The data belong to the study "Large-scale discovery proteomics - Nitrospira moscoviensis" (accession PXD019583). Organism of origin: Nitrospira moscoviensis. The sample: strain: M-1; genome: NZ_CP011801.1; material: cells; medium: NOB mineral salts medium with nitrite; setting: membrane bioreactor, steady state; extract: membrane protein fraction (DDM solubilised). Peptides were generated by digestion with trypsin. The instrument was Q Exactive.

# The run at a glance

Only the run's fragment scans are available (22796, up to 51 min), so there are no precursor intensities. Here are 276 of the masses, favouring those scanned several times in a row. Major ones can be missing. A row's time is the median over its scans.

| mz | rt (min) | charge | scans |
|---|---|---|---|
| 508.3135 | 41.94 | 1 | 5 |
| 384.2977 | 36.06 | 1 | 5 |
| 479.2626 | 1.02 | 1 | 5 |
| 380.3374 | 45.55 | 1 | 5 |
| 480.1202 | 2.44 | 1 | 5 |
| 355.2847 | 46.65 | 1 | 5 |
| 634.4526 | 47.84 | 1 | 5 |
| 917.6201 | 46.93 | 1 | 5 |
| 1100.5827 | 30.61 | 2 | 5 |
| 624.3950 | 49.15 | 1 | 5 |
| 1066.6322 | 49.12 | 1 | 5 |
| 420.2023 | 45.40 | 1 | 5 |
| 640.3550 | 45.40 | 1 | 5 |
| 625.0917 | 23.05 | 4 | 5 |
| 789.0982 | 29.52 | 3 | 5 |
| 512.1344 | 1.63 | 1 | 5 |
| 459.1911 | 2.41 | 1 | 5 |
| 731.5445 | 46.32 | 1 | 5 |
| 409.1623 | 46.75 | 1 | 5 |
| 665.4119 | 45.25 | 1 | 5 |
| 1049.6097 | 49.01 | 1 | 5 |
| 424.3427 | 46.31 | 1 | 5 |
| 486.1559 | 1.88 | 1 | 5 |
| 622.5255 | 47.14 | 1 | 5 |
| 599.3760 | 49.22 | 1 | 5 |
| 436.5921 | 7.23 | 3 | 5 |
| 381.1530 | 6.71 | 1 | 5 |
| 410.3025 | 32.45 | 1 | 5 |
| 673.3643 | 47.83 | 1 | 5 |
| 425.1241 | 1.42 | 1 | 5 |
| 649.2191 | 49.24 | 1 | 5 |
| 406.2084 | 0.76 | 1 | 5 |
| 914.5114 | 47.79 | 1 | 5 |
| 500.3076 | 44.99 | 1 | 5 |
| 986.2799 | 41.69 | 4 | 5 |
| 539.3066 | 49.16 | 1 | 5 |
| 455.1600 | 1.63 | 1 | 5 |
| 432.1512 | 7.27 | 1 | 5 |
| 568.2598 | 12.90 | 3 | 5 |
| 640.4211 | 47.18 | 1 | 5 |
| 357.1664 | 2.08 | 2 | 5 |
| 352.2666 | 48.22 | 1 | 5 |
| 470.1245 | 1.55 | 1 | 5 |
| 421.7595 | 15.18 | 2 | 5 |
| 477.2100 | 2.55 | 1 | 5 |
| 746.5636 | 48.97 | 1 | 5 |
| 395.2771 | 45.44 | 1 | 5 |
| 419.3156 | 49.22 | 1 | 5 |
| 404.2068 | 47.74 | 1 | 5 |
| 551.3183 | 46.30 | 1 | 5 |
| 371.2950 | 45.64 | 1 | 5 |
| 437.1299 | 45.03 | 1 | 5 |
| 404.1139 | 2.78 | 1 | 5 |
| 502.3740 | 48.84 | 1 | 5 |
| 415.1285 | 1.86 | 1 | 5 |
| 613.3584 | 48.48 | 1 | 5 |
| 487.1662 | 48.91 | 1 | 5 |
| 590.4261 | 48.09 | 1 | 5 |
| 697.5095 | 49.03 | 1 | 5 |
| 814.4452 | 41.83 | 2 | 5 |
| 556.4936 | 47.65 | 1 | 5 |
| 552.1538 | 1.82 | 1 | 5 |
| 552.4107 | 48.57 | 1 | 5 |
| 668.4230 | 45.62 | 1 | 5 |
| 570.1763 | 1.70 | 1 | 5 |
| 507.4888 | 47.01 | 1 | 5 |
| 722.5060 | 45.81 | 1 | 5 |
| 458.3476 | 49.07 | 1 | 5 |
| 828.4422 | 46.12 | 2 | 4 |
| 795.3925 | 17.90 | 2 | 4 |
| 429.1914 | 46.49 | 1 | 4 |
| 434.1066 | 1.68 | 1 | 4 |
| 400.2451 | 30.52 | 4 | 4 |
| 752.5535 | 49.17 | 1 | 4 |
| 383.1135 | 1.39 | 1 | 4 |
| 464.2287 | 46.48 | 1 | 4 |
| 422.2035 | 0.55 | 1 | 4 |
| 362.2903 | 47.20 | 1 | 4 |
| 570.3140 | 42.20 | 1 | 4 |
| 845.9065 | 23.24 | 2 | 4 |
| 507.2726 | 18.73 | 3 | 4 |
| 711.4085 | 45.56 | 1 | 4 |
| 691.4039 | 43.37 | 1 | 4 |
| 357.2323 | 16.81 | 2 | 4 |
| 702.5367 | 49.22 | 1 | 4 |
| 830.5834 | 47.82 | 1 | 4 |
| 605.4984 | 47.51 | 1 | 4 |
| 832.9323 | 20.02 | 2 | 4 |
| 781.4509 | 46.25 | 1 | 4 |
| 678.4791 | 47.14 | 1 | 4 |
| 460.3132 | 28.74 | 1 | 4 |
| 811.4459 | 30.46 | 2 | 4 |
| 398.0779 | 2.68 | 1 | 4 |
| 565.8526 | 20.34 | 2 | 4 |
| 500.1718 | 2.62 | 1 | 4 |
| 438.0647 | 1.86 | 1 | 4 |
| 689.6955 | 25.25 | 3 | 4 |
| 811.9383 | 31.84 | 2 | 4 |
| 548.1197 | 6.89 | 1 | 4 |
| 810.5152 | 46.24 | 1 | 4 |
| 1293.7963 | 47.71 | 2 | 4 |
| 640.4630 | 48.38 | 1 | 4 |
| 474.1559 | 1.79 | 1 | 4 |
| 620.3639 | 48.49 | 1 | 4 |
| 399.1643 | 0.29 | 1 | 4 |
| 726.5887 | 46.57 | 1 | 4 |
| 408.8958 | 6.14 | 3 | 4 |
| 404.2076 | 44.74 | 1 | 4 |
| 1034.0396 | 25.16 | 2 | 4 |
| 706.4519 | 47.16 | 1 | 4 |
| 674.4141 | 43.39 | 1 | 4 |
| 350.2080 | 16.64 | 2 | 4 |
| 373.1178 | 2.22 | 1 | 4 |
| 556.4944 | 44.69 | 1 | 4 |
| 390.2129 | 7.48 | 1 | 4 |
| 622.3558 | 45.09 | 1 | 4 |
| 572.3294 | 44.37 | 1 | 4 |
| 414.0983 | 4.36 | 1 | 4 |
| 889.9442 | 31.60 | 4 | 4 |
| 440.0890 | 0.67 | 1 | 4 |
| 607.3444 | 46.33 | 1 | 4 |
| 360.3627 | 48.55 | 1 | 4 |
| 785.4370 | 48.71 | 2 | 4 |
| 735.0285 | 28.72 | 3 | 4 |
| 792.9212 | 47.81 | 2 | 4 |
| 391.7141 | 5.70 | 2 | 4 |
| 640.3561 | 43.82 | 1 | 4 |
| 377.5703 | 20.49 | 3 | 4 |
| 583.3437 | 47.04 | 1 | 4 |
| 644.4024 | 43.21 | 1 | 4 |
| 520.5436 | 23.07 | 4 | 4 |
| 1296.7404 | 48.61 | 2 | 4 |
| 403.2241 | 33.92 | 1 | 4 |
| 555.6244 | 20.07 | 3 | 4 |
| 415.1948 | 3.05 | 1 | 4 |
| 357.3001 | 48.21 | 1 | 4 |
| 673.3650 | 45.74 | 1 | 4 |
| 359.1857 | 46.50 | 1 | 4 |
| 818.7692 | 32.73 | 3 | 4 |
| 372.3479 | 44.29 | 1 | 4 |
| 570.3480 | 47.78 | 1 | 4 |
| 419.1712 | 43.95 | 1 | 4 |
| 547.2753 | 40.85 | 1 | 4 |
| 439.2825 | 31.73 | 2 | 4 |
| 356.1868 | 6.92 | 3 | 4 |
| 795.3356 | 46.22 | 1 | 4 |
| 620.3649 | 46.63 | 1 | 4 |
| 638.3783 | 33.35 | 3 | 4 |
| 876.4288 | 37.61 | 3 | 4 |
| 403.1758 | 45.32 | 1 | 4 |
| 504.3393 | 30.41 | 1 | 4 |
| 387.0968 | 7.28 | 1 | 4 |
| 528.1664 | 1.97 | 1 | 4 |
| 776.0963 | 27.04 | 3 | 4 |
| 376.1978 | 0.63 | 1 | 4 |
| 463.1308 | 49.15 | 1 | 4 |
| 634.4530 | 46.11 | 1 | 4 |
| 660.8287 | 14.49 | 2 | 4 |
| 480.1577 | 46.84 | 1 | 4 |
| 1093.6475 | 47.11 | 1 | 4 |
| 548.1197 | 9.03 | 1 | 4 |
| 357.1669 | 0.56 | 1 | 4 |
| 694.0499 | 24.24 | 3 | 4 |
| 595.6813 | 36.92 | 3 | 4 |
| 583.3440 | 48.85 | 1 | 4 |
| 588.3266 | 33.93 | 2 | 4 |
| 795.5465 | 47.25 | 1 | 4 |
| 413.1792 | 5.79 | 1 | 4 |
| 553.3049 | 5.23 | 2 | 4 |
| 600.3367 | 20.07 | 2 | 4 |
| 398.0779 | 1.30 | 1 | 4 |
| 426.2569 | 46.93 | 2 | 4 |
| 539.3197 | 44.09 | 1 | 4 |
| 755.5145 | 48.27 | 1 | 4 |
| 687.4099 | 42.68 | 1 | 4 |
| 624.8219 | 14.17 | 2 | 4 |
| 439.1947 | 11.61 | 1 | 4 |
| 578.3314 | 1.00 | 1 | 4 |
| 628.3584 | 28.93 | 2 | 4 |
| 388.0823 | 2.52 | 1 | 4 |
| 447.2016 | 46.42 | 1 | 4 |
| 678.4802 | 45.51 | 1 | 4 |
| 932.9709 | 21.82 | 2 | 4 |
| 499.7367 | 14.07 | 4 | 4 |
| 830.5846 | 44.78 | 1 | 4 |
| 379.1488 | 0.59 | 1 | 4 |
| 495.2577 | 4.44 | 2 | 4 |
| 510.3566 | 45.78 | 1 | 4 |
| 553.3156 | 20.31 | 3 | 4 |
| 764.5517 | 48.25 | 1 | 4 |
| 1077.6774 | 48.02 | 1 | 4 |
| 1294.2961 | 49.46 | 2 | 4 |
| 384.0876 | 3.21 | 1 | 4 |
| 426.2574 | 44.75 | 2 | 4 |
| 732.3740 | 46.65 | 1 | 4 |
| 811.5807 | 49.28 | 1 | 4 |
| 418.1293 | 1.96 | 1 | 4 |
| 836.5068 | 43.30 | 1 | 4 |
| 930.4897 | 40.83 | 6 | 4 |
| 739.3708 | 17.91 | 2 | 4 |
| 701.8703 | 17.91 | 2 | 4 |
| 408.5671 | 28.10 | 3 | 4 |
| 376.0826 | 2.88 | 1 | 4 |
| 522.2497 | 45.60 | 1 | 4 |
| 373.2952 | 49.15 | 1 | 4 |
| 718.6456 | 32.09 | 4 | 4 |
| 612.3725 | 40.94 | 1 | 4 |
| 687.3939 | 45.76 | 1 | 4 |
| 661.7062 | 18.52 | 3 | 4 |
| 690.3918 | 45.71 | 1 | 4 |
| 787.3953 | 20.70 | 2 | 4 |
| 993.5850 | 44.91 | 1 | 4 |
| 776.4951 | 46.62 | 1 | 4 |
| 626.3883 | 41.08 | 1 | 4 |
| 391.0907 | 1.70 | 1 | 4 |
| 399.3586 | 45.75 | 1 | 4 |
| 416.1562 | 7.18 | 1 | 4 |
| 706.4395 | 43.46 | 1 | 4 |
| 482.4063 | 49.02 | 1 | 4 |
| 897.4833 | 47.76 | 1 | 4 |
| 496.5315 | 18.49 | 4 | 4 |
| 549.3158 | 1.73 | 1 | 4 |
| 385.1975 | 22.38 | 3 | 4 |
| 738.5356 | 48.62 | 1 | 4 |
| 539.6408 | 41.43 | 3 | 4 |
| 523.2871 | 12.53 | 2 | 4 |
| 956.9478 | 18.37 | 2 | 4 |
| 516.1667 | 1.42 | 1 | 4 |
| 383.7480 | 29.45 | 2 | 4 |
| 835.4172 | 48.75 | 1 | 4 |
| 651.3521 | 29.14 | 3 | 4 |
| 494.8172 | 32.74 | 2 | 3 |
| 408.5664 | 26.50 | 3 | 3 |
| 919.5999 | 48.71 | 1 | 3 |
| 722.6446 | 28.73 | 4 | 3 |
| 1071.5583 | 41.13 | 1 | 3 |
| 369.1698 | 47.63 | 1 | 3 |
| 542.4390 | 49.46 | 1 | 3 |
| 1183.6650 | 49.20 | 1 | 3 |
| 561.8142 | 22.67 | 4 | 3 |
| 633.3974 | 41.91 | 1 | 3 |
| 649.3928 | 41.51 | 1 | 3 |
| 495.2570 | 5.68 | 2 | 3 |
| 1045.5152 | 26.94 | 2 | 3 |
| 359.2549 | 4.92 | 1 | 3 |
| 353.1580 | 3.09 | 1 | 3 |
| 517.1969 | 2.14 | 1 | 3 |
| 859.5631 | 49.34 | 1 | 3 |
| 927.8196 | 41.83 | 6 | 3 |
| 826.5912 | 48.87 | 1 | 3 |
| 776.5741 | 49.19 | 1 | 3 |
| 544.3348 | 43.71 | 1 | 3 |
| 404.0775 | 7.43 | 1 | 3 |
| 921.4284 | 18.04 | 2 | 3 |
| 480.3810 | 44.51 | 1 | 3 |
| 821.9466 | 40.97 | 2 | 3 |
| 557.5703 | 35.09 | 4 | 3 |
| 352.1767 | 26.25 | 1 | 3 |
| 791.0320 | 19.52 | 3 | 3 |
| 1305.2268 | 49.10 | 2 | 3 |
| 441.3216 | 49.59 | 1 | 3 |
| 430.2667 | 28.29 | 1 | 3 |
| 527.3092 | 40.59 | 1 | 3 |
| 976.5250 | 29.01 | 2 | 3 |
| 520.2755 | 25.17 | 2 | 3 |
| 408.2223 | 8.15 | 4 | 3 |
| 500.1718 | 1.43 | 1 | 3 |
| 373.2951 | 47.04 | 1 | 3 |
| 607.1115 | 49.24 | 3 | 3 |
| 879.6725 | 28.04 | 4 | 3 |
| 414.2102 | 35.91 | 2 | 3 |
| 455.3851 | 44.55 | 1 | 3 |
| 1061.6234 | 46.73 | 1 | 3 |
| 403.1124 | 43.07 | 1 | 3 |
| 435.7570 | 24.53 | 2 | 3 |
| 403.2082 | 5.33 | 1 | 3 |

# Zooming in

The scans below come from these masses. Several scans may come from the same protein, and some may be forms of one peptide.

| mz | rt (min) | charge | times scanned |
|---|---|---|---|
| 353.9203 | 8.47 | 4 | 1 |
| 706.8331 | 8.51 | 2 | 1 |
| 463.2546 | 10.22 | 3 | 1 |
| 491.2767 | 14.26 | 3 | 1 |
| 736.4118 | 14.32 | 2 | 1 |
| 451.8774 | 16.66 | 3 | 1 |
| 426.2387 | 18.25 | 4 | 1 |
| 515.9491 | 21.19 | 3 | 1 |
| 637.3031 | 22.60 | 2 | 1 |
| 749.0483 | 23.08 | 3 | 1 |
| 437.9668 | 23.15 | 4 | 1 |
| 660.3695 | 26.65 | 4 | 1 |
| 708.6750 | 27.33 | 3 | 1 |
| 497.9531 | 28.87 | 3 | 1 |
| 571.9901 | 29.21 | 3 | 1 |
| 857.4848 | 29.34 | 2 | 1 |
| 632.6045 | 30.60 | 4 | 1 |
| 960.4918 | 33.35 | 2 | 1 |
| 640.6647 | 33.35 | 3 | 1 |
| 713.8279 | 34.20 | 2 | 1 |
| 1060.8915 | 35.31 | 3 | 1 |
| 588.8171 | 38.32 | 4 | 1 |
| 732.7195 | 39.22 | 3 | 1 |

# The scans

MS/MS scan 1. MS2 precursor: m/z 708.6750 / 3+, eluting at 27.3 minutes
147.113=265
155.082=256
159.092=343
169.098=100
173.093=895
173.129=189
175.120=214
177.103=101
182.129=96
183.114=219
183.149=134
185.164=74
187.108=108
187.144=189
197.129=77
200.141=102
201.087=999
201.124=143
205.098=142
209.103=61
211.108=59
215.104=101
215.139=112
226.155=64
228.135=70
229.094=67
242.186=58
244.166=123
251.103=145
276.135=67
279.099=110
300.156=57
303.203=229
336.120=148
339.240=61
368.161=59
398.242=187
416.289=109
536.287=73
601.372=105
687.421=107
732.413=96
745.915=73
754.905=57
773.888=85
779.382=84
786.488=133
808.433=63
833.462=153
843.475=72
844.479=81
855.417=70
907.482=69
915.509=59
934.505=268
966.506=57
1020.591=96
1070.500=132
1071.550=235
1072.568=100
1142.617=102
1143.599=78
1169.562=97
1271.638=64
Labelled peaks:
y1: 147.113
a2: 173.093
int. GF-CO: 177.103
int. VD-CO: 187.108
b2: 201.087
int. GF: 205.098
int. AH: 209.103
int. VD: 215.104
int. DY-CO: 251.103
int. GFA: 276.135
int. DY: 279.099
b3: 300.156
y3: 303.203
int. DYG: 336.120
int. YGF: 368.161
int. QIGV: 398.242
y4: 416.289
y10(2+): 536.287
y6: 601.372
y7: 732.413
y15(2+): 773.888
y8: 833.462
y16(2+): 855.417
y9: 934.505
y10: 1071.550
y11: 1142.617
y12: 1271.638
Assignment: AEVDYGFAEAHTTMGQIGVK
Estimated probability: 99%
Other candidates: nothing close
From: Small ribosomal subunit protein uS3 (rpsC, A0A0K2G9M2)

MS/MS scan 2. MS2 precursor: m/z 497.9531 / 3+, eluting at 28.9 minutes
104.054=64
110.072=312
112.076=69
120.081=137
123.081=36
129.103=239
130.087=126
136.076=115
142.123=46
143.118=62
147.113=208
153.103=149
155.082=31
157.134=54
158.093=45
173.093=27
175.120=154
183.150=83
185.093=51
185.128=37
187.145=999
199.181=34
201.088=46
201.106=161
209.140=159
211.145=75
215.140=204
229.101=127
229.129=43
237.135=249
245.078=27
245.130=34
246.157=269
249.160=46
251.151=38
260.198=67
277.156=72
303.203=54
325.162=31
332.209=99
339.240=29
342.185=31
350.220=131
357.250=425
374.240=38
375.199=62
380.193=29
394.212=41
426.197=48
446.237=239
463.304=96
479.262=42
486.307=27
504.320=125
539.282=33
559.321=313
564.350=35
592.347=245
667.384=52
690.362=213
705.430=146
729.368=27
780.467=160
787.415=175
Labelled peaks:
M immonium: 104.054
H immonium: 110.072
y1-NH3: 158.093
y1: 175.120
a2: 209.140
y2-NH3: 229.129
b2: 237.135
y2: 246.157
b3-H2O: 332.209
int. LPM: 342.185
b3: 350.220
y3: 375.199
y7(2+): 394.212
y4: 446.237
b4: 463.304
y5: 559.321
a5: 564.350
b5: 592.347
y6: 690.362
b6: 705.430
y7: 787.415
Assignment: HVILELPMIAEAR
Estimated probability: 99%
Other candidates: nothing close
From: Ribosome maturation factor RimP (yhbC, A0A0K2GJ05)

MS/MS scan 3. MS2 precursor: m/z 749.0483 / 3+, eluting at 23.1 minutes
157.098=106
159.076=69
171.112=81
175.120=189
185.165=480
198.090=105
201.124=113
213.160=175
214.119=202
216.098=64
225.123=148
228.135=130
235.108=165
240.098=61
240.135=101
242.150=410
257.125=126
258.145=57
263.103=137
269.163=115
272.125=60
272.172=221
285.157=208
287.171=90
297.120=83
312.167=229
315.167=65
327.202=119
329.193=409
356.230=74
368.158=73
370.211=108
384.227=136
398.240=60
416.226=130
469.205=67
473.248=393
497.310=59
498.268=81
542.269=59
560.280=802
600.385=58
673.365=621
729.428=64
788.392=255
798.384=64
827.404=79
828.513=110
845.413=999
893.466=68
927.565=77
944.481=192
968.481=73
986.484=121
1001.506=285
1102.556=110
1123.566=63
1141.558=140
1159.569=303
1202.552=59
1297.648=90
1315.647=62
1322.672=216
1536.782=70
Labelled peaks: none made
Assignment: no peptide assigned

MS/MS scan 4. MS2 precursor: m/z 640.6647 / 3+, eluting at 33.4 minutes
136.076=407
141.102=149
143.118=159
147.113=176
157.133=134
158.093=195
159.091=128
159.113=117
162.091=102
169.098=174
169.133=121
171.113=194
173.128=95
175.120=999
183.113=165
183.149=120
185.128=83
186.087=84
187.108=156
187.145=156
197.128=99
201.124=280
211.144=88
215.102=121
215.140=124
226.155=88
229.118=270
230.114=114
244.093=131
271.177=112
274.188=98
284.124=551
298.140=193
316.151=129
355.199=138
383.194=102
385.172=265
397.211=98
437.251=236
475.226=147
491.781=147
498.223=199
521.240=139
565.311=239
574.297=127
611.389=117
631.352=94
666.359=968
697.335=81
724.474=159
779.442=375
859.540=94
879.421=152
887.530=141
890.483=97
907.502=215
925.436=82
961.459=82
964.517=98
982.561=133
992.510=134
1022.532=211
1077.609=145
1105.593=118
Labelled peaks:
Y immonium: 136.076
int. PA-CO: 141.102
y1-NH3: 158.093
int. SV-CO: 159.113
int. PA: 169.098
y1: 175.120
int. SV: 187.108
int. IT-CO: 187.145
int. IT-H2O: 197.128
a2: 201.124
int. DV: 215.102
int. IT: 215.140
b2: 229.118
int. TQ: 230.114
int. DQ: 244.093
y2: 274.188
int. PAD: 284.124
b3-H2O: 298.140
b3: 316.151
int. PADV: 383.194
int. TPAD: 385.172
b4-H2O: 397.211
y3: 437.251
int. PADVD: 498.223
y4: 565.311
y5: 666.359
y6: 779.442
y7-NH3: 890.483
y7: 907.502
y8: 1022.532
Assignment: IDSVTPADVDQITQYVR
Estimated probability: 99%
Other candidates: nothing close
From: Putative Cytochrome c (NITMOv2_1146, A0A0K2GAE6)

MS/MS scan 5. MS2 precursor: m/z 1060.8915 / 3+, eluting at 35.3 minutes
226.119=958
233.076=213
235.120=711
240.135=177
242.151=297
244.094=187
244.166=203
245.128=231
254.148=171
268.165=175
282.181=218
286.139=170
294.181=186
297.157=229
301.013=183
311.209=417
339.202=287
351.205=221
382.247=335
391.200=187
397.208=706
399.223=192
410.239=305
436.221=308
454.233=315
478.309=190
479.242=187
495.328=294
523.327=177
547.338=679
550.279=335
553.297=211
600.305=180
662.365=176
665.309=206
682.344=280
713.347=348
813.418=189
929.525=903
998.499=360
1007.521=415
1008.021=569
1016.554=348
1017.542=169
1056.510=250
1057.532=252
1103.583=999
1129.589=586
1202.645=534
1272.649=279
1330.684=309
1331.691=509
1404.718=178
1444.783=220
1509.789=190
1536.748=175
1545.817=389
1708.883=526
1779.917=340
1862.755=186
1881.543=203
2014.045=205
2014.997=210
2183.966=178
Labelled peaks:
int. GPA: 226.119
int. PH: 235.120
b3: 242.151
int. PF: 245.128
int. LGP: 268.165
int. PAL: 282.181
int. DVA: 286.139
y2: 294.181
a4: 311.209
b4: 339.202
a5: 382.247
int. PALD: 397.208
int. ALDV: 399.223
b5: 410.239
int. PFPH: 479.242
a6: 495.328
b6: 523.327
y4: 547.338
int. PFPHA: 550.279
y5: 662.365
y8: 929.525
y18-H2O(2+): 998.499
y18(2+): 1007.521
y18(2+)+i: 1008.021
y9: 1016.554
y10: 1103.583
y20(2+): 1129.589
y11: 1202.645
y12: 1331.691
y13: 1444.783
y14: 1545.817
y15: 1708.883
y16: 1779.917
y18: 2014.045
Assignment: ALGPALDVADPFPHAYTLEVSSPGLDRPFK
Estimated probability: 99%
Other candidates: nothing close
From: Ribosome maturation factor RimP (yhbC, A0A0K2GJ05)

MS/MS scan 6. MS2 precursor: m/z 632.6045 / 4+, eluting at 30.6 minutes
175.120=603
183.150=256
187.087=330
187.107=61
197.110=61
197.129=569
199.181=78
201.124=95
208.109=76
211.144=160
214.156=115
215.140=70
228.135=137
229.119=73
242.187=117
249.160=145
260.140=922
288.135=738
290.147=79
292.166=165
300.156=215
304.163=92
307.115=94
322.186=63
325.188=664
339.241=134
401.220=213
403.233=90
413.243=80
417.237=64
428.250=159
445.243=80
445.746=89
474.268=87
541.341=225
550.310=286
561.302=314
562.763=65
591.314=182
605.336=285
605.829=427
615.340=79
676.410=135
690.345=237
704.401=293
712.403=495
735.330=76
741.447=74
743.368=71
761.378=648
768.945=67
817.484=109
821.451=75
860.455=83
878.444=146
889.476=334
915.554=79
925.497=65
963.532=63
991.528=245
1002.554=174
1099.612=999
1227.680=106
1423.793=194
Labelled peaks:
y1: 175.120
int. LP-CO: 183.150
int. PV: 197.129
int. LD-CO: 201.124
int. LP: 211.144
int. VQ: 228.135
int. LD: 229.119
int. LK: 242.187
a2: 260.140
b2: 288.135
y2: 290.147
int. YK: 292.166
int. GEL: 300.156
int. PVQ: 325.188
int. PLK: 339.241
b3: 401.220
y3: 403.233
int. GELL: 413.243
int. KGEL: 428.250
y8(2+): 445.243
y8(2+)+i: 445.746
y4: 474.268
y10(2+): 550.310
y5: 561.302
y11-H2O(2+): 605.336
y11-NH3(2+): 605.829
y6: 690.345
y13(2+): 712.403
y7-H2O: 743.368
y7: 761.378
y14(2+): 768.945
b7: 878.444
y8: 889.476
a8: 963.532
b8: 991.528
y9: 1002.554
y10: 1099.612
y11: 1227.680
y13: 1423.793
Assignment: TWIYKGELLPVQPLKAESALDR
Estimated probability: 99%
Other candidates: nothing close
From: Small ribosomal subunit protein uS3 (rpsC, A0A0K2G9M2)

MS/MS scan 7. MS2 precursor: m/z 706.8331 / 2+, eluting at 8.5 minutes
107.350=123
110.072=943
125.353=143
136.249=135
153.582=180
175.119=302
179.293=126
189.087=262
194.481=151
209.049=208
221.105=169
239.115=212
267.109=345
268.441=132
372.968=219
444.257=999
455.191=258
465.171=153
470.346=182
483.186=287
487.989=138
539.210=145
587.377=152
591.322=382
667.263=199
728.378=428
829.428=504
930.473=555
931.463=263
Labelled peaks:
H immonium: 110.072
y1: 175.119
a2: 189.087
int. HT: 239.115
int. EH: 267.109
y4: 444.257
b4-H2O: 465.171
b4: 483.186
y5: 591.322
b6-H2O: 667.263
y6: 728.378
y7: 829.428
y8: 930.473
Assignment: SEEHTTHFPATR
Estimated probability: 99%
Other candidates: nothing close
From: UPF0114 protein NITMOv2_0509 (NITMOv2_0509, A0A0K2G7P5)

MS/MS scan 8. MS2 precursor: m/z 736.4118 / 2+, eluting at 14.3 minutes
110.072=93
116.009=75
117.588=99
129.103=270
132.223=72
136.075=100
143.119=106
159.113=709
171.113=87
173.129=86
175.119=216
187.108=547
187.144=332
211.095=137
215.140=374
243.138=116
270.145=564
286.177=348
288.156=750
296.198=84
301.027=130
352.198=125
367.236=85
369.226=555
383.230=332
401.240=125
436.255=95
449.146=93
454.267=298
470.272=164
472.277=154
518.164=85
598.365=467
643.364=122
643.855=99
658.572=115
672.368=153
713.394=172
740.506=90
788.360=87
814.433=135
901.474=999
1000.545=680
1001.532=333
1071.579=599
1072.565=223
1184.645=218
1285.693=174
Labelled peaks:
int. AV-CO: 143.119
a2: 159.113
int. AV: 171.113
y1: 175.119
b2: 187.108
int. TL-CO: 187.144
int. TL: 215.140
b3-H2O: 270.145
int. TLA: 286.177
b3: 288.156
y3-NH3: 352.198
y3: 369.226
b4-H2O: 383.230
b4: 401.240
b5-H2O: 454.267
y4: 470.272
b5: 472.277
y5: 598.365
y12(2+): 643.364
y6: 713.394
y7: 814.433
y8: 901.474
y9: 1000.545
y10: 1071.579
Assignment: SVTLAVSTDKTPPR
Estimated probability: 99%
Other candidates: nothing close
From: Ribosome maturation factor RimP (yhbC, A0A0K2GJ05)

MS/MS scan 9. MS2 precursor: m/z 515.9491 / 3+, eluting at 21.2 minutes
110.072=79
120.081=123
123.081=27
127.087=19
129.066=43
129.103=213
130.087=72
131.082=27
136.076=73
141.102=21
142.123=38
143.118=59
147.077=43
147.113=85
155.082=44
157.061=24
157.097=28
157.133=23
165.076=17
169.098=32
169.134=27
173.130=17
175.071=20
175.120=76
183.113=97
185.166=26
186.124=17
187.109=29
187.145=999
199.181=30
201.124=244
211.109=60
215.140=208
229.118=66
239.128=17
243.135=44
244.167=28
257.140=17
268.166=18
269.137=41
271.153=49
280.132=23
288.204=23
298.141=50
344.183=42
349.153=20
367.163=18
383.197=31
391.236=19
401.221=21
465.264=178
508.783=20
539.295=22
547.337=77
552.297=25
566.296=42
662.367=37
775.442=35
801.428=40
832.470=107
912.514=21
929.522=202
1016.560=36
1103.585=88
Against scan 5, this peptide measures about 1634.83 Da lighter. The peaks in common include that scan's y4, y5, y8, y9 and y10.
Labelled peaks:
F immonium: 120.081
int. PG-CO: 127.087
y1-H2O: 129.103
y1-NH3: 130.087
int. SS-CO: 147.077
y1: 147.113
int. PG: 155.082
int. SS-H2O: 157.061
int. VS-H2O: 169.098
int. SS: 175.071
int. VS: 187.109
a2: 187.145
int. EV-CO: 201.124
int. EV-H2O: 211.109
b2: 215.140
int. EV: 229.118
int. LE: 243.135
int. PGL: 268.166
b3: 344.183
int. PGLD: 383.197
y3: 391.236
y8(2+): 465.264
y9(2+): 508.783
int. PGLDR: 539.295
y4: 547.337
y10(2+): 552.297
y5: 662.367
y6: 775.442
y7: 832.470
y8: 929.522
y9: 1016.560
y10: 1103.585
Assignment: TLEVSSPGLDRPFK
Estimated probability: 99%
Other candidates: nothing close
From: Ribosome maturation factor RimP (yhbC, A0A0K2GJ05)

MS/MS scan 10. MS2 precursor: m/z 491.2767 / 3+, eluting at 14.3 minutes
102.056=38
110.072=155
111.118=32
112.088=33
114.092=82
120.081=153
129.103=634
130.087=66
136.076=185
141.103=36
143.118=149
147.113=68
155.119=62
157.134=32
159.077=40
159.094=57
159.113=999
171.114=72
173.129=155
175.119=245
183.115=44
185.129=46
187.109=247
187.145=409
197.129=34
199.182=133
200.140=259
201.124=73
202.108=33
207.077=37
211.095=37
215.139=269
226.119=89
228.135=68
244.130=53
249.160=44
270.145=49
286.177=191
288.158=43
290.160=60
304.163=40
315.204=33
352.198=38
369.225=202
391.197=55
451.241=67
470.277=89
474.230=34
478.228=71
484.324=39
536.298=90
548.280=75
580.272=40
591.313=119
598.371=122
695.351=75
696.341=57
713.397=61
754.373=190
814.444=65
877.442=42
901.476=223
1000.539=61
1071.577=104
The same neutral mass as scan 8, at another charge and at about the same time. Shared peaks include that scan's y3, y4, y5, y6, y7, y8, y9 and y10.
Labelled peaks:
R-NH3 immonium: 112.088
a2: 159.113
y1: 175.119
b2: 187.109
b3-H2O: 270.145
int. TLA: 286.177
b3: 288.158
y3-NH3: 352.198
y3: 369.225
y8(2+): 451.241
y4: 470.277
y10(2+): 536.298
y5: 598.371
y6: 713.397
y7: 814.444
y8: 901.476
y9: 1000.539
y10: 1071.577
Assignment: SVTLAVSTDKTPPR
Estimated probability: 99%
Other candidates: nothing close
From: Ribosome maturation factor RimP (yhbC, A0A0K2GJ05)

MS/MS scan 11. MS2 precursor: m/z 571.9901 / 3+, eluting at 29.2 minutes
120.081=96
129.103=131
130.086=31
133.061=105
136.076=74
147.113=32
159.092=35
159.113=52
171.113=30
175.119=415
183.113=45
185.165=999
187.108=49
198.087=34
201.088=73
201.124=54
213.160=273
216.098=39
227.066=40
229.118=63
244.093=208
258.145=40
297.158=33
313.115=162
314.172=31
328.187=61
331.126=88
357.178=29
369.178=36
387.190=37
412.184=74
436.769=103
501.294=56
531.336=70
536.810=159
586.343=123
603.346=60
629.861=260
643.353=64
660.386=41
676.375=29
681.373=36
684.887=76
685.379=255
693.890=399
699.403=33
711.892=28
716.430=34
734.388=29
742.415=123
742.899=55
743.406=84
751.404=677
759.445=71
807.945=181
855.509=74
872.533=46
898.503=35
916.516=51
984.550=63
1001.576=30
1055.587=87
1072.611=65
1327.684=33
Labelled peaks:
int. SV-CO: 159.113
int. VA: 171.113
y1: 175.119
int. TV-H2O: 183.113
a2: 185.165
int. SV: 187.108
int. QS-H2O: 198.087
int. AE: 201.088
int. TV: 201.124
b2: 213.160
int. QS: 216.098
int. LD: 229.118
int. DQ: 244.093
int. SVA: 258.145
int. DQS-H2O: 313.115
int. AEI: 314.172
b3: 328.187
int. DQS: 331.126
int. LDQ: 357.178
int. SVAE: 387.190
y7(2+): 436.769
y8(2+): 501.294
y4: 531.336
y9(2+): 536.810
y10(2+): 586.343
y11(2+): 629.861
y5-NH3: 643.353
y5: 660.386
y12-H2O(2+): 684.887
y12-NH3(2+): 685.379
y12(2+): 693.890
y6-NH3: 742.415
y13(2+): 751.404
y6: 759.445
y14(2+): 807.945
y7-NH3: 855.509
y7: 872.533
y8-NH3: 984.550
y8: 1001.576
y9-NH3: 1055.587
y9: 1072.611
Assignment: VLDQSVAEIVETVRR
Estimated probability: 99%
Other candidates: nothing close
From: Small ribosomal subunit protein uS10 (rpsJ, A0A0K2G9K4)

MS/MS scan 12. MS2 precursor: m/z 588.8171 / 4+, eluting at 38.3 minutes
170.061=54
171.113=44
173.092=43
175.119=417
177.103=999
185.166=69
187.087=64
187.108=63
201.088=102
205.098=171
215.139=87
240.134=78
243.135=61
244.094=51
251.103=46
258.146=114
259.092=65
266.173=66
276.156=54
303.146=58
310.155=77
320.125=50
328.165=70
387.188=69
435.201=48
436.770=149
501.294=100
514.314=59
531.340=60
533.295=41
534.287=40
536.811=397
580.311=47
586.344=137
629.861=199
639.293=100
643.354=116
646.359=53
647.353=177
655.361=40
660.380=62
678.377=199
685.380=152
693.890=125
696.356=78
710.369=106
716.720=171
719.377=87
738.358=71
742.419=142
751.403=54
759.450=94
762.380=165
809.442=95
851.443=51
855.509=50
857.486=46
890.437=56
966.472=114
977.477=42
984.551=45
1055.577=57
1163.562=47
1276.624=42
Relative to scan 11, the neutral mass is about 638.29 Da heavier. Shared peaks include scan 11's y6, y7(2+), y8(2+), y9(2+), y10(2+), y11(2+), y12(2+) and y13(2+). Moved by the same mass: scan 11's b2 to 851.443 (b7 here), b3 to 966.472 (b8 here).
Labelled peaks:
int. VA: 171.113
int. AE-CO: 173.092
y1: 175.119
a2: 177.103
b2-H2O: 187.087
int. SV: 187.108
int. AE: 201.088
b2: 205.098
int. EI-CO: 215.139
int. SVA-H2O: 240.134
int. EI: 243.135
int. DQ: 244.094
int. SVA: 258.146
y4(2+): 266.173
b3: 320.125
int. SVAE: 387.188
int. DYR: 435.201
y7(2+): 436.770
y8(2+): 501.294
y4-NH3: 514.314
y4: 531.340
y9(2+): 536.811
y10(2+): 586.344
y11(2+): 629.861
b5: 639.293
y5-NH3: 643.354
y5: 660.380
y17(3+): 678.377
y12-NH3(2+): 685.380
y12(2+): 693.890
y18(3+): 716.720
b6: 738.358
y6-NH3: 742.419
y13(2+): 751.403
y6: 759.450
b7: 851.443
y7-NH3: 855.509
y15(2+): 857.486
b8: 966.472
y8-NH3: 984.551
Assignment: GFDYRVLDQSVAEIVETVRR
Estimated probability: 99%
Other candidates: nothing close
From: Small ribosomal subunit protein uS10 (rpsJ, A0A0K2G9K4)

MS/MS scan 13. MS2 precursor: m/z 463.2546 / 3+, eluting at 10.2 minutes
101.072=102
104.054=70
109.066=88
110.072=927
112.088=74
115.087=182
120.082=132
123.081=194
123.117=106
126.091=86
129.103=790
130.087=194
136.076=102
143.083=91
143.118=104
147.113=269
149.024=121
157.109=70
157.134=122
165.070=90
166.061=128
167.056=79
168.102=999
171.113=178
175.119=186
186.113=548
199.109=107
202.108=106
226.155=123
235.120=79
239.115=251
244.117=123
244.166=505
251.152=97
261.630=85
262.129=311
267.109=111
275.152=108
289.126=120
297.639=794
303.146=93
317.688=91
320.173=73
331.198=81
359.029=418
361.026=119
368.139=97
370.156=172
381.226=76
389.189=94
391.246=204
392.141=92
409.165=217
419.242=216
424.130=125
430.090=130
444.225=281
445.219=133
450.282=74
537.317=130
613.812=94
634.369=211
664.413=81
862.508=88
Labelled peaks:
Q immonium: 101.072
M immonium: 104.054
H immonium: 110.072
y1-H2O: 129.103
y1-NH3: 130.087
y1: 147.113
y2-H2O: 226.155
y2: 244.166
b5-H2O(2+): 303.146
y3: 381.226
b3: 389.189
y6: 664.413
y8: 862.508
Assignment: M[+15.9949]QIHPTAIVHPK
Estimated probability: 99%
Other candidates: nothing close
From: Acyl-[acyl-carrier-protein]--UDP-N-acetylglucosamine O-acyltransferase (lpxA, A0A0K2GG54)

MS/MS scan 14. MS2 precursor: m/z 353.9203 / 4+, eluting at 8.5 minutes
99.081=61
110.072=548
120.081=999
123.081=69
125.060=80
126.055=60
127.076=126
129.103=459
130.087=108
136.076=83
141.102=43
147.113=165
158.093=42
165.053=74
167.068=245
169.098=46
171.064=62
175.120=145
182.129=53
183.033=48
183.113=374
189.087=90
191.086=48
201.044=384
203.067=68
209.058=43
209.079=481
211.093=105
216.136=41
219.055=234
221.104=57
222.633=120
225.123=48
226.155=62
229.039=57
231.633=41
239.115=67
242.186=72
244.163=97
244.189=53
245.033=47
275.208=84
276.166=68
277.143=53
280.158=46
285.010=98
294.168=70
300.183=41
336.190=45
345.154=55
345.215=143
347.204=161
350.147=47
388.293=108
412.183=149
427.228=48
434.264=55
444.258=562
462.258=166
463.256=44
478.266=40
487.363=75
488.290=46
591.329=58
Same neutral mass as scan 7, in a different charge state and at about the same time. Shared peaks include that scan's y1, y4 and y5.
Labelled peaks:
H immonium: 110.072
F immonium: 120.081
y1-NH3: 158.093
y1: 175.120
a2: 189.087
y4(2+): 222.633
y2: 276.166
y3: 347.204
y4-NH3: 427.228
y4: 444.258
y5: 591.329
Assignment: SEEHTTHFPATR
Estimated probability: 90%
Other candidates: nothing close
From: UPF0114 protein NITMOv2_0509 (NITMOv2_0509, A0A0K2G7P5)

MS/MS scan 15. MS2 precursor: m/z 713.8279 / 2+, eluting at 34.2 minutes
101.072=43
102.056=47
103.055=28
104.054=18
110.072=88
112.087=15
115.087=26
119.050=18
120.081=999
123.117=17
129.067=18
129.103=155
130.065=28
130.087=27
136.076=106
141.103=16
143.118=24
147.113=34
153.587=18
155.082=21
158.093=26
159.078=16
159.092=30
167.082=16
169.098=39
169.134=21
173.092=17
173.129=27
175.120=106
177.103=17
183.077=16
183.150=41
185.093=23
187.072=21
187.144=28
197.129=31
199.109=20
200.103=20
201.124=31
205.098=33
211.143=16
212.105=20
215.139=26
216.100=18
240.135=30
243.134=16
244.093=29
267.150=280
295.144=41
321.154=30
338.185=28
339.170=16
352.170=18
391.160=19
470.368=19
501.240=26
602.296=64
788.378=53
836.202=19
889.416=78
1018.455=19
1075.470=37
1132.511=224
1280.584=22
Labelled peaks:
E immonium: 102.056
R-NH3 immonium: 112.087
F immonium: 120.081
Y immonium: 136.076
y1-NH3: 158.093
int. GE-CO: 159.078
W immonium: 159.092
y1: 175.120
int. FG-CO: 177.103
int. GE: 187.072
int. FG: 205.098
int. GGE: 244.093
a2: 267.150
b2: 295.144
y2-NH3: 321.154
y2: 338.185
b3: 352.170
int. FGGE: 391.160
y3: 501.240
y4: 602.296
y5: 788.378
y6: 889.416
y7: 1018.455
y8: 1075.470
y9: 1132.511
Assignment: FFGGETWTYYR
Estimated probability: 99%
Other candidates: nothing close
From: Lipoprotein (NITMOv2_0409, A0A0K2G7D5)

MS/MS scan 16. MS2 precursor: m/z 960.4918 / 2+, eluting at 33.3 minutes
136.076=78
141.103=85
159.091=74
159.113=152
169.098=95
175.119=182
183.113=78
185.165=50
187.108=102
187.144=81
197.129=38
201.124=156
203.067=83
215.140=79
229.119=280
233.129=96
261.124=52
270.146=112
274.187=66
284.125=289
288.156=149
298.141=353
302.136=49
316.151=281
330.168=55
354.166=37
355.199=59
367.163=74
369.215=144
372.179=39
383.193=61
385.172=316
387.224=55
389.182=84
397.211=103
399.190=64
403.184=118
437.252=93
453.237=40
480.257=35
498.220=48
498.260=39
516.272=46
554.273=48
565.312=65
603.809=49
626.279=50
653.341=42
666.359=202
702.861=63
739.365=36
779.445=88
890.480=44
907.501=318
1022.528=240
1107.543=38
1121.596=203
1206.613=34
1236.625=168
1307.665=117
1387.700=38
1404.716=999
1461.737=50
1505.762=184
Same neutral mass as scan 4, in a different charge state and at about the same time. Recurring here: that scan's y1, y2, y3, y4, y5, y6, y7 and y8.
Labelled peaks:
Y immonium: 136.076
int. PA-CO: 141.103
int. SV-CO: 159.113
int. PA: 169.098
y1: 175.119
int. SV: 187.108
int. IT-CO: 187.144
int. IT-H2O: 197.129
a2: 201.124
int. DS: 203.067
int. IT: 215.140
b2: 229.119
int. TPA: 270.146
y2: 274.187
int. PAD: 284.125
a3: 288.156
b3-H2O: 298.141
int. DSV: 302.136
b3: 316.151
int. VTPA: 369.215
int. PADV: 383.193
int. TPAD: 385.172
b4-H2O: 397.211
int. DSVT: 403.184
y3: 437.252
int. PADVD: 498.220
b5-H2O: 498.260
b5: 516.272
y4: 565.312
int. PADVDQ: 626.279
y5: 666.359
y12(2+): 702.861
y6: 779.445
y7-NH3: 890.480
y7: 907.501
y8: 1022.528
y9: 1121.596
y10: 1236.625
y11: 1307.665
y12-NH3: 1387.700
y12: 1404.716
y13: 1505.762
Assignment: IDSVTPADVDQITQYVR
Estimated probability: 99%
Other candidates: nothing close
From: Putative Cytochrome c (NITMOv2_1146, A0A0K2GAE6)

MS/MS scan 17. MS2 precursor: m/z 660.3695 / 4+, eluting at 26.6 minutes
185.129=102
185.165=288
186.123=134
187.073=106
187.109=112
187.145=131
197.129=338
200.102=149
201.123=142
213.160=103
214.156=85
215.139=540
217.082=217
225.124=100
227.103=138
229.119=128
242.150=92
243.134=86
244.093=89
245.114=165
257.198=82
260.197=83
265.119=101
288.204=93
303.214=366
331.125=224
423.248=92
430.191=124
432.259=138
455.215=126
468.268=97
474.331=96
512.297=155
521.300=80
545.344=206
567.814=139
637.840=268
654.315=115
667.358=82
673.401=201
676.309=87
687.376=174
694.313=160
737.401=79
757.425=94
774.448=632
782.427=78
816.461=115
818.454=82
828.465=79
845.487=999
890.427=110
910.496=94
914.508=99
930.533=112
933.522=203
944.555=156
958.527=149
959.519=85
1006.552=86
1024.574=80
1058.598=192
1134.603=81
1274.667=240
Labelled peaks:
int. LV-CO: 185.165
int. DA: 187.073
int. VS: 187.109
int. AQ: 200.102
int. LD-CO: 201.123
int. LV: 213.160
int. QL-CO: 214.156
a2: 215.139
int. SE: 217.082
b2-H2O: 225.124
int. PE: 227.103
int. LD: 229.119
int. QL: 242.150
b2: 243.134
int. EN: 244.093
int. KK: 257.198
y2: 303.214
int. SEN: 331.125
y7(2+): 423.248
int. VSEN: 430.191
y3: 432.259
int. PELD: 455.215
b8-H2O(2+): 468.268
y4: 545.344
b10-H2O(2+): 567.814
y11(2+): 637.840
int. PELDAQ: 654.315
y5: 673.401
y12(2+): 687.376
y6-NH3: 757.425
y6: 774.448
y7-NH3: 828.465
y7: 845.487
y8: 944.555
b9-H2O: 1006.552
b9: 1024.574
y9: 1058.598
y11: 1274.667
Assignment: EIKKPELDAQLVSENVATQLEKR
Estimated probability: 99%
Other candidates: nothing close
From: Small ribosomal subunit protein uS3 (rpsC, A0A0K2G9M2)

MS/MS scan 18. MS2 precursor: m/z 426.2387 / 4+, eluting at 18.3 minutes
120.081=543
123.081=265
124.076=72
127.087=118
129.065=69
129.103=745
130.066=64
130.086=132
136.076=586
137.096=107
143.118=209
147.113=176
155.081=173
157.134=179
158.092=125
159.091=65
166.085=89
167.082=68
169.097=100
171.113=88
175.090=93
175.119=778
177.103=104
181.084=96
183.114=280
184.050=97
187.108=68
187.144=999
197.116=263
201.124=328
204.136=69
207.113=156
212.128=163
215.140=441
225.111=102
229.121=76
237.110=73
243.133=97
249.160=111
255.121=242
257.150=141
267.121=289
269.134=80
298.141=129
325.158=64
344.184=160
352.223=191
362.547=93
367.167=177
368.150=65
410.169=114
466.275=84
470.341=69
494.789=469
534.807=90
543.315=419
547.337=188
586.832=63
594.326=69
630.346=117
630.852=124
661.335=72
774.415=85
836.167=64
Compared with scan 9, the neutral mass is about 156.10 Da heavier. Shared peaks include that scan's b2 and b3. Shifted by that mass, divided by the ion's charge: that scan's y3 to 547.337 (y4 here), y8(2+) to 543.315 (y9(2+) here), y9(2+) to 586.832 (y10(2+) here), y10(2+) to 630.346 (y11(2+) here).
Labelled peaks:
F immonium: 120.081
int. PG-CO: 127.087
int. GL-CO: 143.118
int. PG: 155.081
y1-NH3: 158.092
int. VS-H2O: 169.097
int. GL: 171.113
y1: 175.119
int. VS: 187.108
a2: 187.144
int. EV-CO: 201.124
b2: 215.140
int. EV: 229.121
int. LE: 243.133
b3: 344.184
y5(2+): 352.223
y9(3+): 362.547
y7(2+): 466.275
y8(2+): 494.789
y9-NH3(2+): 534.807
y9(2+): 543.315
y4: 547.337
y10(2+): 586.832
y11(2+): 630.346
y11(2+)+i: 630.852
Assignment: TLEVSSPGLDRPFKR
Estimated probability: 99%
Other candidates: nothing close
From: Ribosome maturation factor RimP (yhbC, A0A0K2GJ05)

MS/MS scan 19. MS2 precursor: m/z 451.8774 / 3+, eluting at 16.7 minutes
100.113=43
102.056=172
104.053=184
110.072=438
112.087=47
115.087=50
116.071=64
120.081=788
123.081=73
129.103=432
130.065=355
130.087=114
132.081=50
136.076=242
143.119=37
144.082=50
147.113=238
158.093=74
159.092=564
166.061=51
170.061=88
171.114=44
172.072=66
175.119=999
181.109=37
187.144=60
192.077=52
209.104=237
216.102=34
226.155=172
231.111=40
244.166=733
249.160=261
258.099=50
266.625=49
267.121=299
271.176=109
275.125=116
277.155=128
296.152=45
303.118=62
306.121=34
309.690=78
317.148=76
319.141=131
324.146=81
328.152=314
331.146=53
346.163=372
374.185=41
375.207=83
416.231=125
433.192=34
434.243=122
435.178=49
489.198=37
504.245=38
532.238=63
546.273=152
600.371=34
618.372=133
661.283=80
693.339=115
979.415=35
Labelled peaks:
E immonium: 102.056
M immonium: 104.053
H immonium: 110.072
F immonium: 120.081
y1-H2O: 129.103
y1-NH3: 130.087
y1: 147.113
W immonium: 159.092
int. GN: 172.072
a2: 181.109
b2: 209.104
y2-H2O: 226.155
y2: 244.166
b4(2+): 266.625
int. HH: 275.125
int. HW-CO: 296.152
int. FGN: 319.141
int. HW: 324.146
b3-H2O: 328.152
b5(2+): 331.146
b3: 346.163
y3: 375.207
b7(2+): 433.192
a4: 504.245
b4: 532.238
y5: 546.273
b5: 661.283
y6: 693.339
b8: 979.415
Assignment: AHHWEFGNMPK
Estimated probability: 99%
Other candidates: nothing close
From: Putative Cytochrome c (NITMOv2_1146, A0A0K2GAE6)

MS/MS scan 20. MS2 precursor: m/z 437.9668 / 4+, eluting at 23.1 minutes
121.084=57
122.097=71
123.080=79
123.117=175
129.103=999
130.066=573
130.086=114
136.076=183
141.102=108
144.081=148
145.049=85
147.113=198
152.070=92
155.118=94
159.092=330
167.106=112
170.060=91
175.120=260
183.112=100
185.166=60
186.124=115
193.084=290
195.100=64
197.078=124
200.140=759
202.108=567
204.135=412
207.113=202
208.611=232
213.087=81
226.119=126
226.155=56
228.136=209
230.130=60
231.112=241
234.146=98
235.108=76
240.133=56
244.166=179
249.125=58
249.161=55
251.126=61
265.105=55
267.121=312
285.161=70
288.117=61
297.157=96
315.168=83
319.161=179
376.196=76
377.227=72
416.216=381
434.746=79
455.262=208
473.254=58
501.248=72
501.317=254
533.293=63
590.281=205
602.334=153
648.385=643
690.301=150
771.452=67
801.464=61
Labelled peaks:
y1-H2O: 129.103
y1-NH3: 130.086
y1: 147.113
W immonium: 159.092
y2-H2O: 186.124
y2: 204.135
y4(2+): 208.611
b2-H2O: 226.119
b4(2+): 251.126
b3-H2O: 297.157
b3: 315.168
y3: 319.161
y4: 416.216
a4: 473.254
b4: 501.248
Assignment: DKAWFEKNWGAPDGK
Estimated probability: 90%
Other candidates: nothing close
From: Lipoprotein (NITMOv2_0409, A0A0K2G7D5)

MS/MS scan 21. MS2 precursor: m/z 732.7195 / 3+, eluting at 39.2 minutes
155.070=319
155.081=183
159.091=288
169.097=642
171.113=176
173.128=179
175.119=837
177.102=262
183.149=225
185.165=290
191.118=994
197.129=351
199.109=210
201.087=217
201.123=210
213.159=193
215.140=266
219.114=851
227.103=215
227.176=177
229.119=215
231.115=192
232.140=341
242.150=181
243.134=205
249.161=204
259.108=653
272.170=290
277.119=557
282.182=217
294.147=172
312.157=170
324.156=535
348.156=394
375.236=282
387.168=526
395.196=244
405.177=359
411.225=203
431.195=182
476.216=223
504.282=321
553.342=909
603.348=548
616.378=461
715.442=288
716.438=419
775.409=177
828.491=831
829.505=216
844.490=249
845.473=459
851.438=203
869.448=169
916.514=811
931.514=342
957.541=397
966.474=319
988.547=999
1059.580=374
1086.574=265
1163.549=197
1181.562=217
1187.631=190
Compared with scan 12, the neutral mass is about 156.10 Da lighter. Shared peaks include scan 12's b7, b8 and y1. Moved by the same mass: that scan's y4 to 375.236 (y3 here), y5 to 504.282 (y4 here), y6 to 603.348 (y5 here).
Labelled peaks:
y1: 175.119
a2: 177.102
y3: 375.236
y4: 504.282
y5: 603.348
y6: 716.438
y7: 845.473
b7: 851.438
y8: 916.514
b8: 966.474
b10-H2O: 1163.549
b10: 1181.562
Assignment: GFDYRVLDQSVAEIVETVR
Estimated probability: 99%
Other candidates: nothing close
From: Small ribosomal subunit protein uS10 (rpsJ, A0A0K2G9K4)

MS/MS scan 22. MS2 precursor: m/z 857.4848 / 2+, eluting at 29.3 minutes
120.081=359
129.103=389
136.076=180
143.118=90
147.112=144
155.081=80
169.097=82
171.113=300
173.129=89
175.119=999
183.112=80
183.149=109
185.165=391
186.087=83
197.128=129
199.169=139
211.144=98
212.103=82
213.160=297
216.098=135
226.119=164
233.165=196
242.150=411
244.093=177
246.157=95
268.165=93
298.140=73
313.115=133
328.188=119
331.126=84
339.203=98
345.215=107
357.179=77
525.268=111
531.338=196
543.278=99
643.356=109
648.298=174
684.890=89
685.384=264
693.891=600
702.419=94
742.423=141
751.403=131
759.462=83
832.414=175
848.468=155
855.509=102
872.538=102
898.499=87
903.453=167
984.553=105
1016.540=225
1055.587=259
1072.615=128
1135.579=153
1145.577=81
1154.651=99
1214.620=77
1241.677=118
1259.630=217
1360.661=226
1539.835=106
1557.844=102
Same neutral mass as scan 11, at another charge and at about the same time. Shared peaks include that scan's b2, b3, y1, y4, y7, y9, y12(2+) and y13(2+).
Labelled peaks:
int. VA-CO: 143.118
int. VA: 171.113
y1: 175.119
a2: 185.165
b2: 213.160
int. QS: 216.098
int. DQ: 244.093
int. DQS-H2O: 313.115
b3: 328.188
int. DQS: 331.126
int. LDQ: 357.179
b5-H2O: 525.268
y4: 531.338
b5: 543.278
y5-NH3: 643.356
y12-H2O(2+): 684.890
y12-NH3(2+): 685.384
y12(2+): 693.891
y6-NH3: 742.423
y13(2+): 751.403
p-H2O(2+): 848.468
y7-NH3: 855.509
y7: 872.538
y8-NH3: 984.553
y9-NH3: 1055.587
y9: 1072.615
y10-NH3: 1154.651
b14: 1539.835
Assignment: VLDQSVAEIVETVRR
Estimated probability: 99%
Other candidates: nothing close
From: Small ribosomal subunit protein uS10 (rpsJ, A0A0K2G9K4)

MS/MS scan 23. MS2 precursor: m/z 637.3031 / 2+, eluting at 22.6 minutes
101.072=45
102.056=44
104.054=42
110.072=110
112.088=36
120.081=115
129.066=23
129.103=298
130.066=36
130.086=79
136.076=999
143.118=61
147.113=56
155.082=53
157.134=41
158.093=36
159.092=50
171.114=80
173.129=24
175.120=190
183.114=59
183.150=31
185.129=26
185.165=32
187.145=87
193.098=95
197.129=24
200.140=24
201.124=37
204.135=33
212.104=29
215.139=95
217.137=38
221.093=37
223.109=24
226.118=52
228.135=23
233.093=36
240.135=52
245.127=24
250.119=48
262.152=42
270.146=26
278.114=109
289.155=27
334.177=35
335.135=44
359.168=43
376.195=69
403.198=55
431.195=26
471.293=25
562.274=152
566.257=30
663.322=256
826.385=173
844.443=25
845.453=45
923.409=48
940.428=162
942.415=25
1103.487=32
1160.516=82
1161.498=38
Labelled peaks:
R-NH3 immonium: 112.088
Y immonium: 136.076
a2: 143.118
y1-NH3: 158.093
W immonium: 159.092
b2: 171.114
y1: 175.120
int. GY-CO: 193.098
int. GY: 221.093
y2-NH3: 245.127
int. YN-CO: 250.119
y2: 262.152
int. YN: 278.114
b3: 334.177
int. GYN: 335.135
y3-NH3: 359.168
y3: 376.195
b4-NH3: 431.195
y4: 562.274
y5: 663.322
y6: 826.385
y7-NH3: 923.409
y7: 940.428
y8: 1103.487
y9: 1160.516
Assignment: LGYNYTWNSR
Estimated probability: 99%
Other candidates: nothing close
From: Small ribosomal subunit protein uS3 (rpsC, A0A0K2G9M2)

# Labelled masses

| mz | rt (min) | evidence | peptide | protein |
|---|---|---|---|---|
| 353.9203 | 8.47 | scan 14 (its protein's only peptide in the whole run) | SEEHTTHFPATR | UPF0114 protein NITMOv2_0509 (A0A0K2G7P5) (rests on one peptide) |
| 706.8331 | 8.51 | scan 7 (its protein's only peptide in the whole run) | SEEHTTHFPATR | UPF0114 protein NITMOv2_0509 (A0A0K2G7P5) (rests on one peptide) |
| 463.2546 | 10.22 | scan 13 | M[+15.9949]QIHPTAIVHPK | lpxA |
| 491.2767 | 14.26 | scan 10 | SVTLAVSTDKTPPR | yhbC |
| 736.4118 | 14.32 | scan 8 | SVTLAVSTDKTPPR | yhbC |
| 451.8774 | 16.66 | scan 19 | AHHWEFGNMPK | Putative Cytochrome c (A0A0K2GAE6) |
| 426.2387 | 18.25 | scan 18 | TLEVSSPGLDRPFKR | yhbC |
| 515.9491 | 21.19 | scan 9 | TLEVSSPGLDRPFK | yhbC |
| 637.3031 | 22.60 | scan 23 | LGYNYTWNSR | rpsC |
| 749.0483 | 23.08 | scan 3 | unassigned | - |
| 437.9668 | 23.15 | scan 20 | DKAWFEKNWGAPDGK | Lipoprotein (A0A0K2G7D5) |
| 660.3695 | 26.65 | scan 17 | EIKKPELDAQLVSENVATQLEKR | rpsC |
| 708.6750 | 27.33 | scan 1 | AEVDYGFAEAHTTMGQIGVK | rpsC |
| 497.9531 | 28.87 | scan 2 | HVILELPMIAEAR | yhbC |
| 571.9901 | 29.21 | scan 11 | VLDQSVAEIVETVRR | rpsJ |
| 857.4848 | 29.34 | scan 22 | VLDQSVAEIVETVRR | rpsJ |
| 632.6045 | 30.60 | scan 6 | TWIYKGELLPVQPLKAESALDR | rpsC |
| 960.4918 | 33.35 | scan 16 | IDSVTPADVDQITQYVR | Putative Cytochrome c (A0A0K2GAE6) |
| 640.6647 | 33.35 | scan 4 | IDSVTPADVDQITQYVR | Putative Cytochrome c (A0A0K2GAE6) |
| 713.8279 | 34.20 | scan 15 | FFGGETWTYYR | Lipoprotein (A0A0K2G7D5) |
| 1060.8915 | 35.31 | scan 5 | ALGPALDVADPFPHAYTLEVSSPGLDRPFK | yhbC |
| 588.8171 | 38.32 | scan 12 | GFDYRVLDQSVAEIVETVRR | rpsJ |
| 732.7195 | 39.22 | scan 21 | GFDYRVLDQSVAEIVETVR | rpsJ |

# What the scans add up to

- Scans 1, 6, 17 and 23: 4 peptides of Small ribosomal subunit protein uS3 (rpsC, A0A0K2G9M2). These scans cover residues 12-21, 104-126 and 179-220 of its 223 residues.
- Scans 2, 5, 8, 9, 10 and 18: 5 peptides of Ribosome maturation factor RimP (yhbC, A0A0K2GJ05). These scans cover residues 65-95 and 132-158 of its 163 residues.
- Scans 4, 16 and 19: 2 peptides of Putative Cytochrome c (NITMOv2_1146, A0A0K2GAE6). These scans cover residues 94-121 of its 130 residues.
- Scans 11, 12, 21 and 22: 3 peptides of Small ribosomal subunit protein uS10 (rpsJ, A0A0K2G9K4). These scans cover residues 13-32 of its 103 residues.
- Scans 15 and 20: 2 peptides of Lipoprotein (NITMOv2_0409, A0A0K2G7D5). These scans cover residues 37-51 and 55-65 of its 103 residues.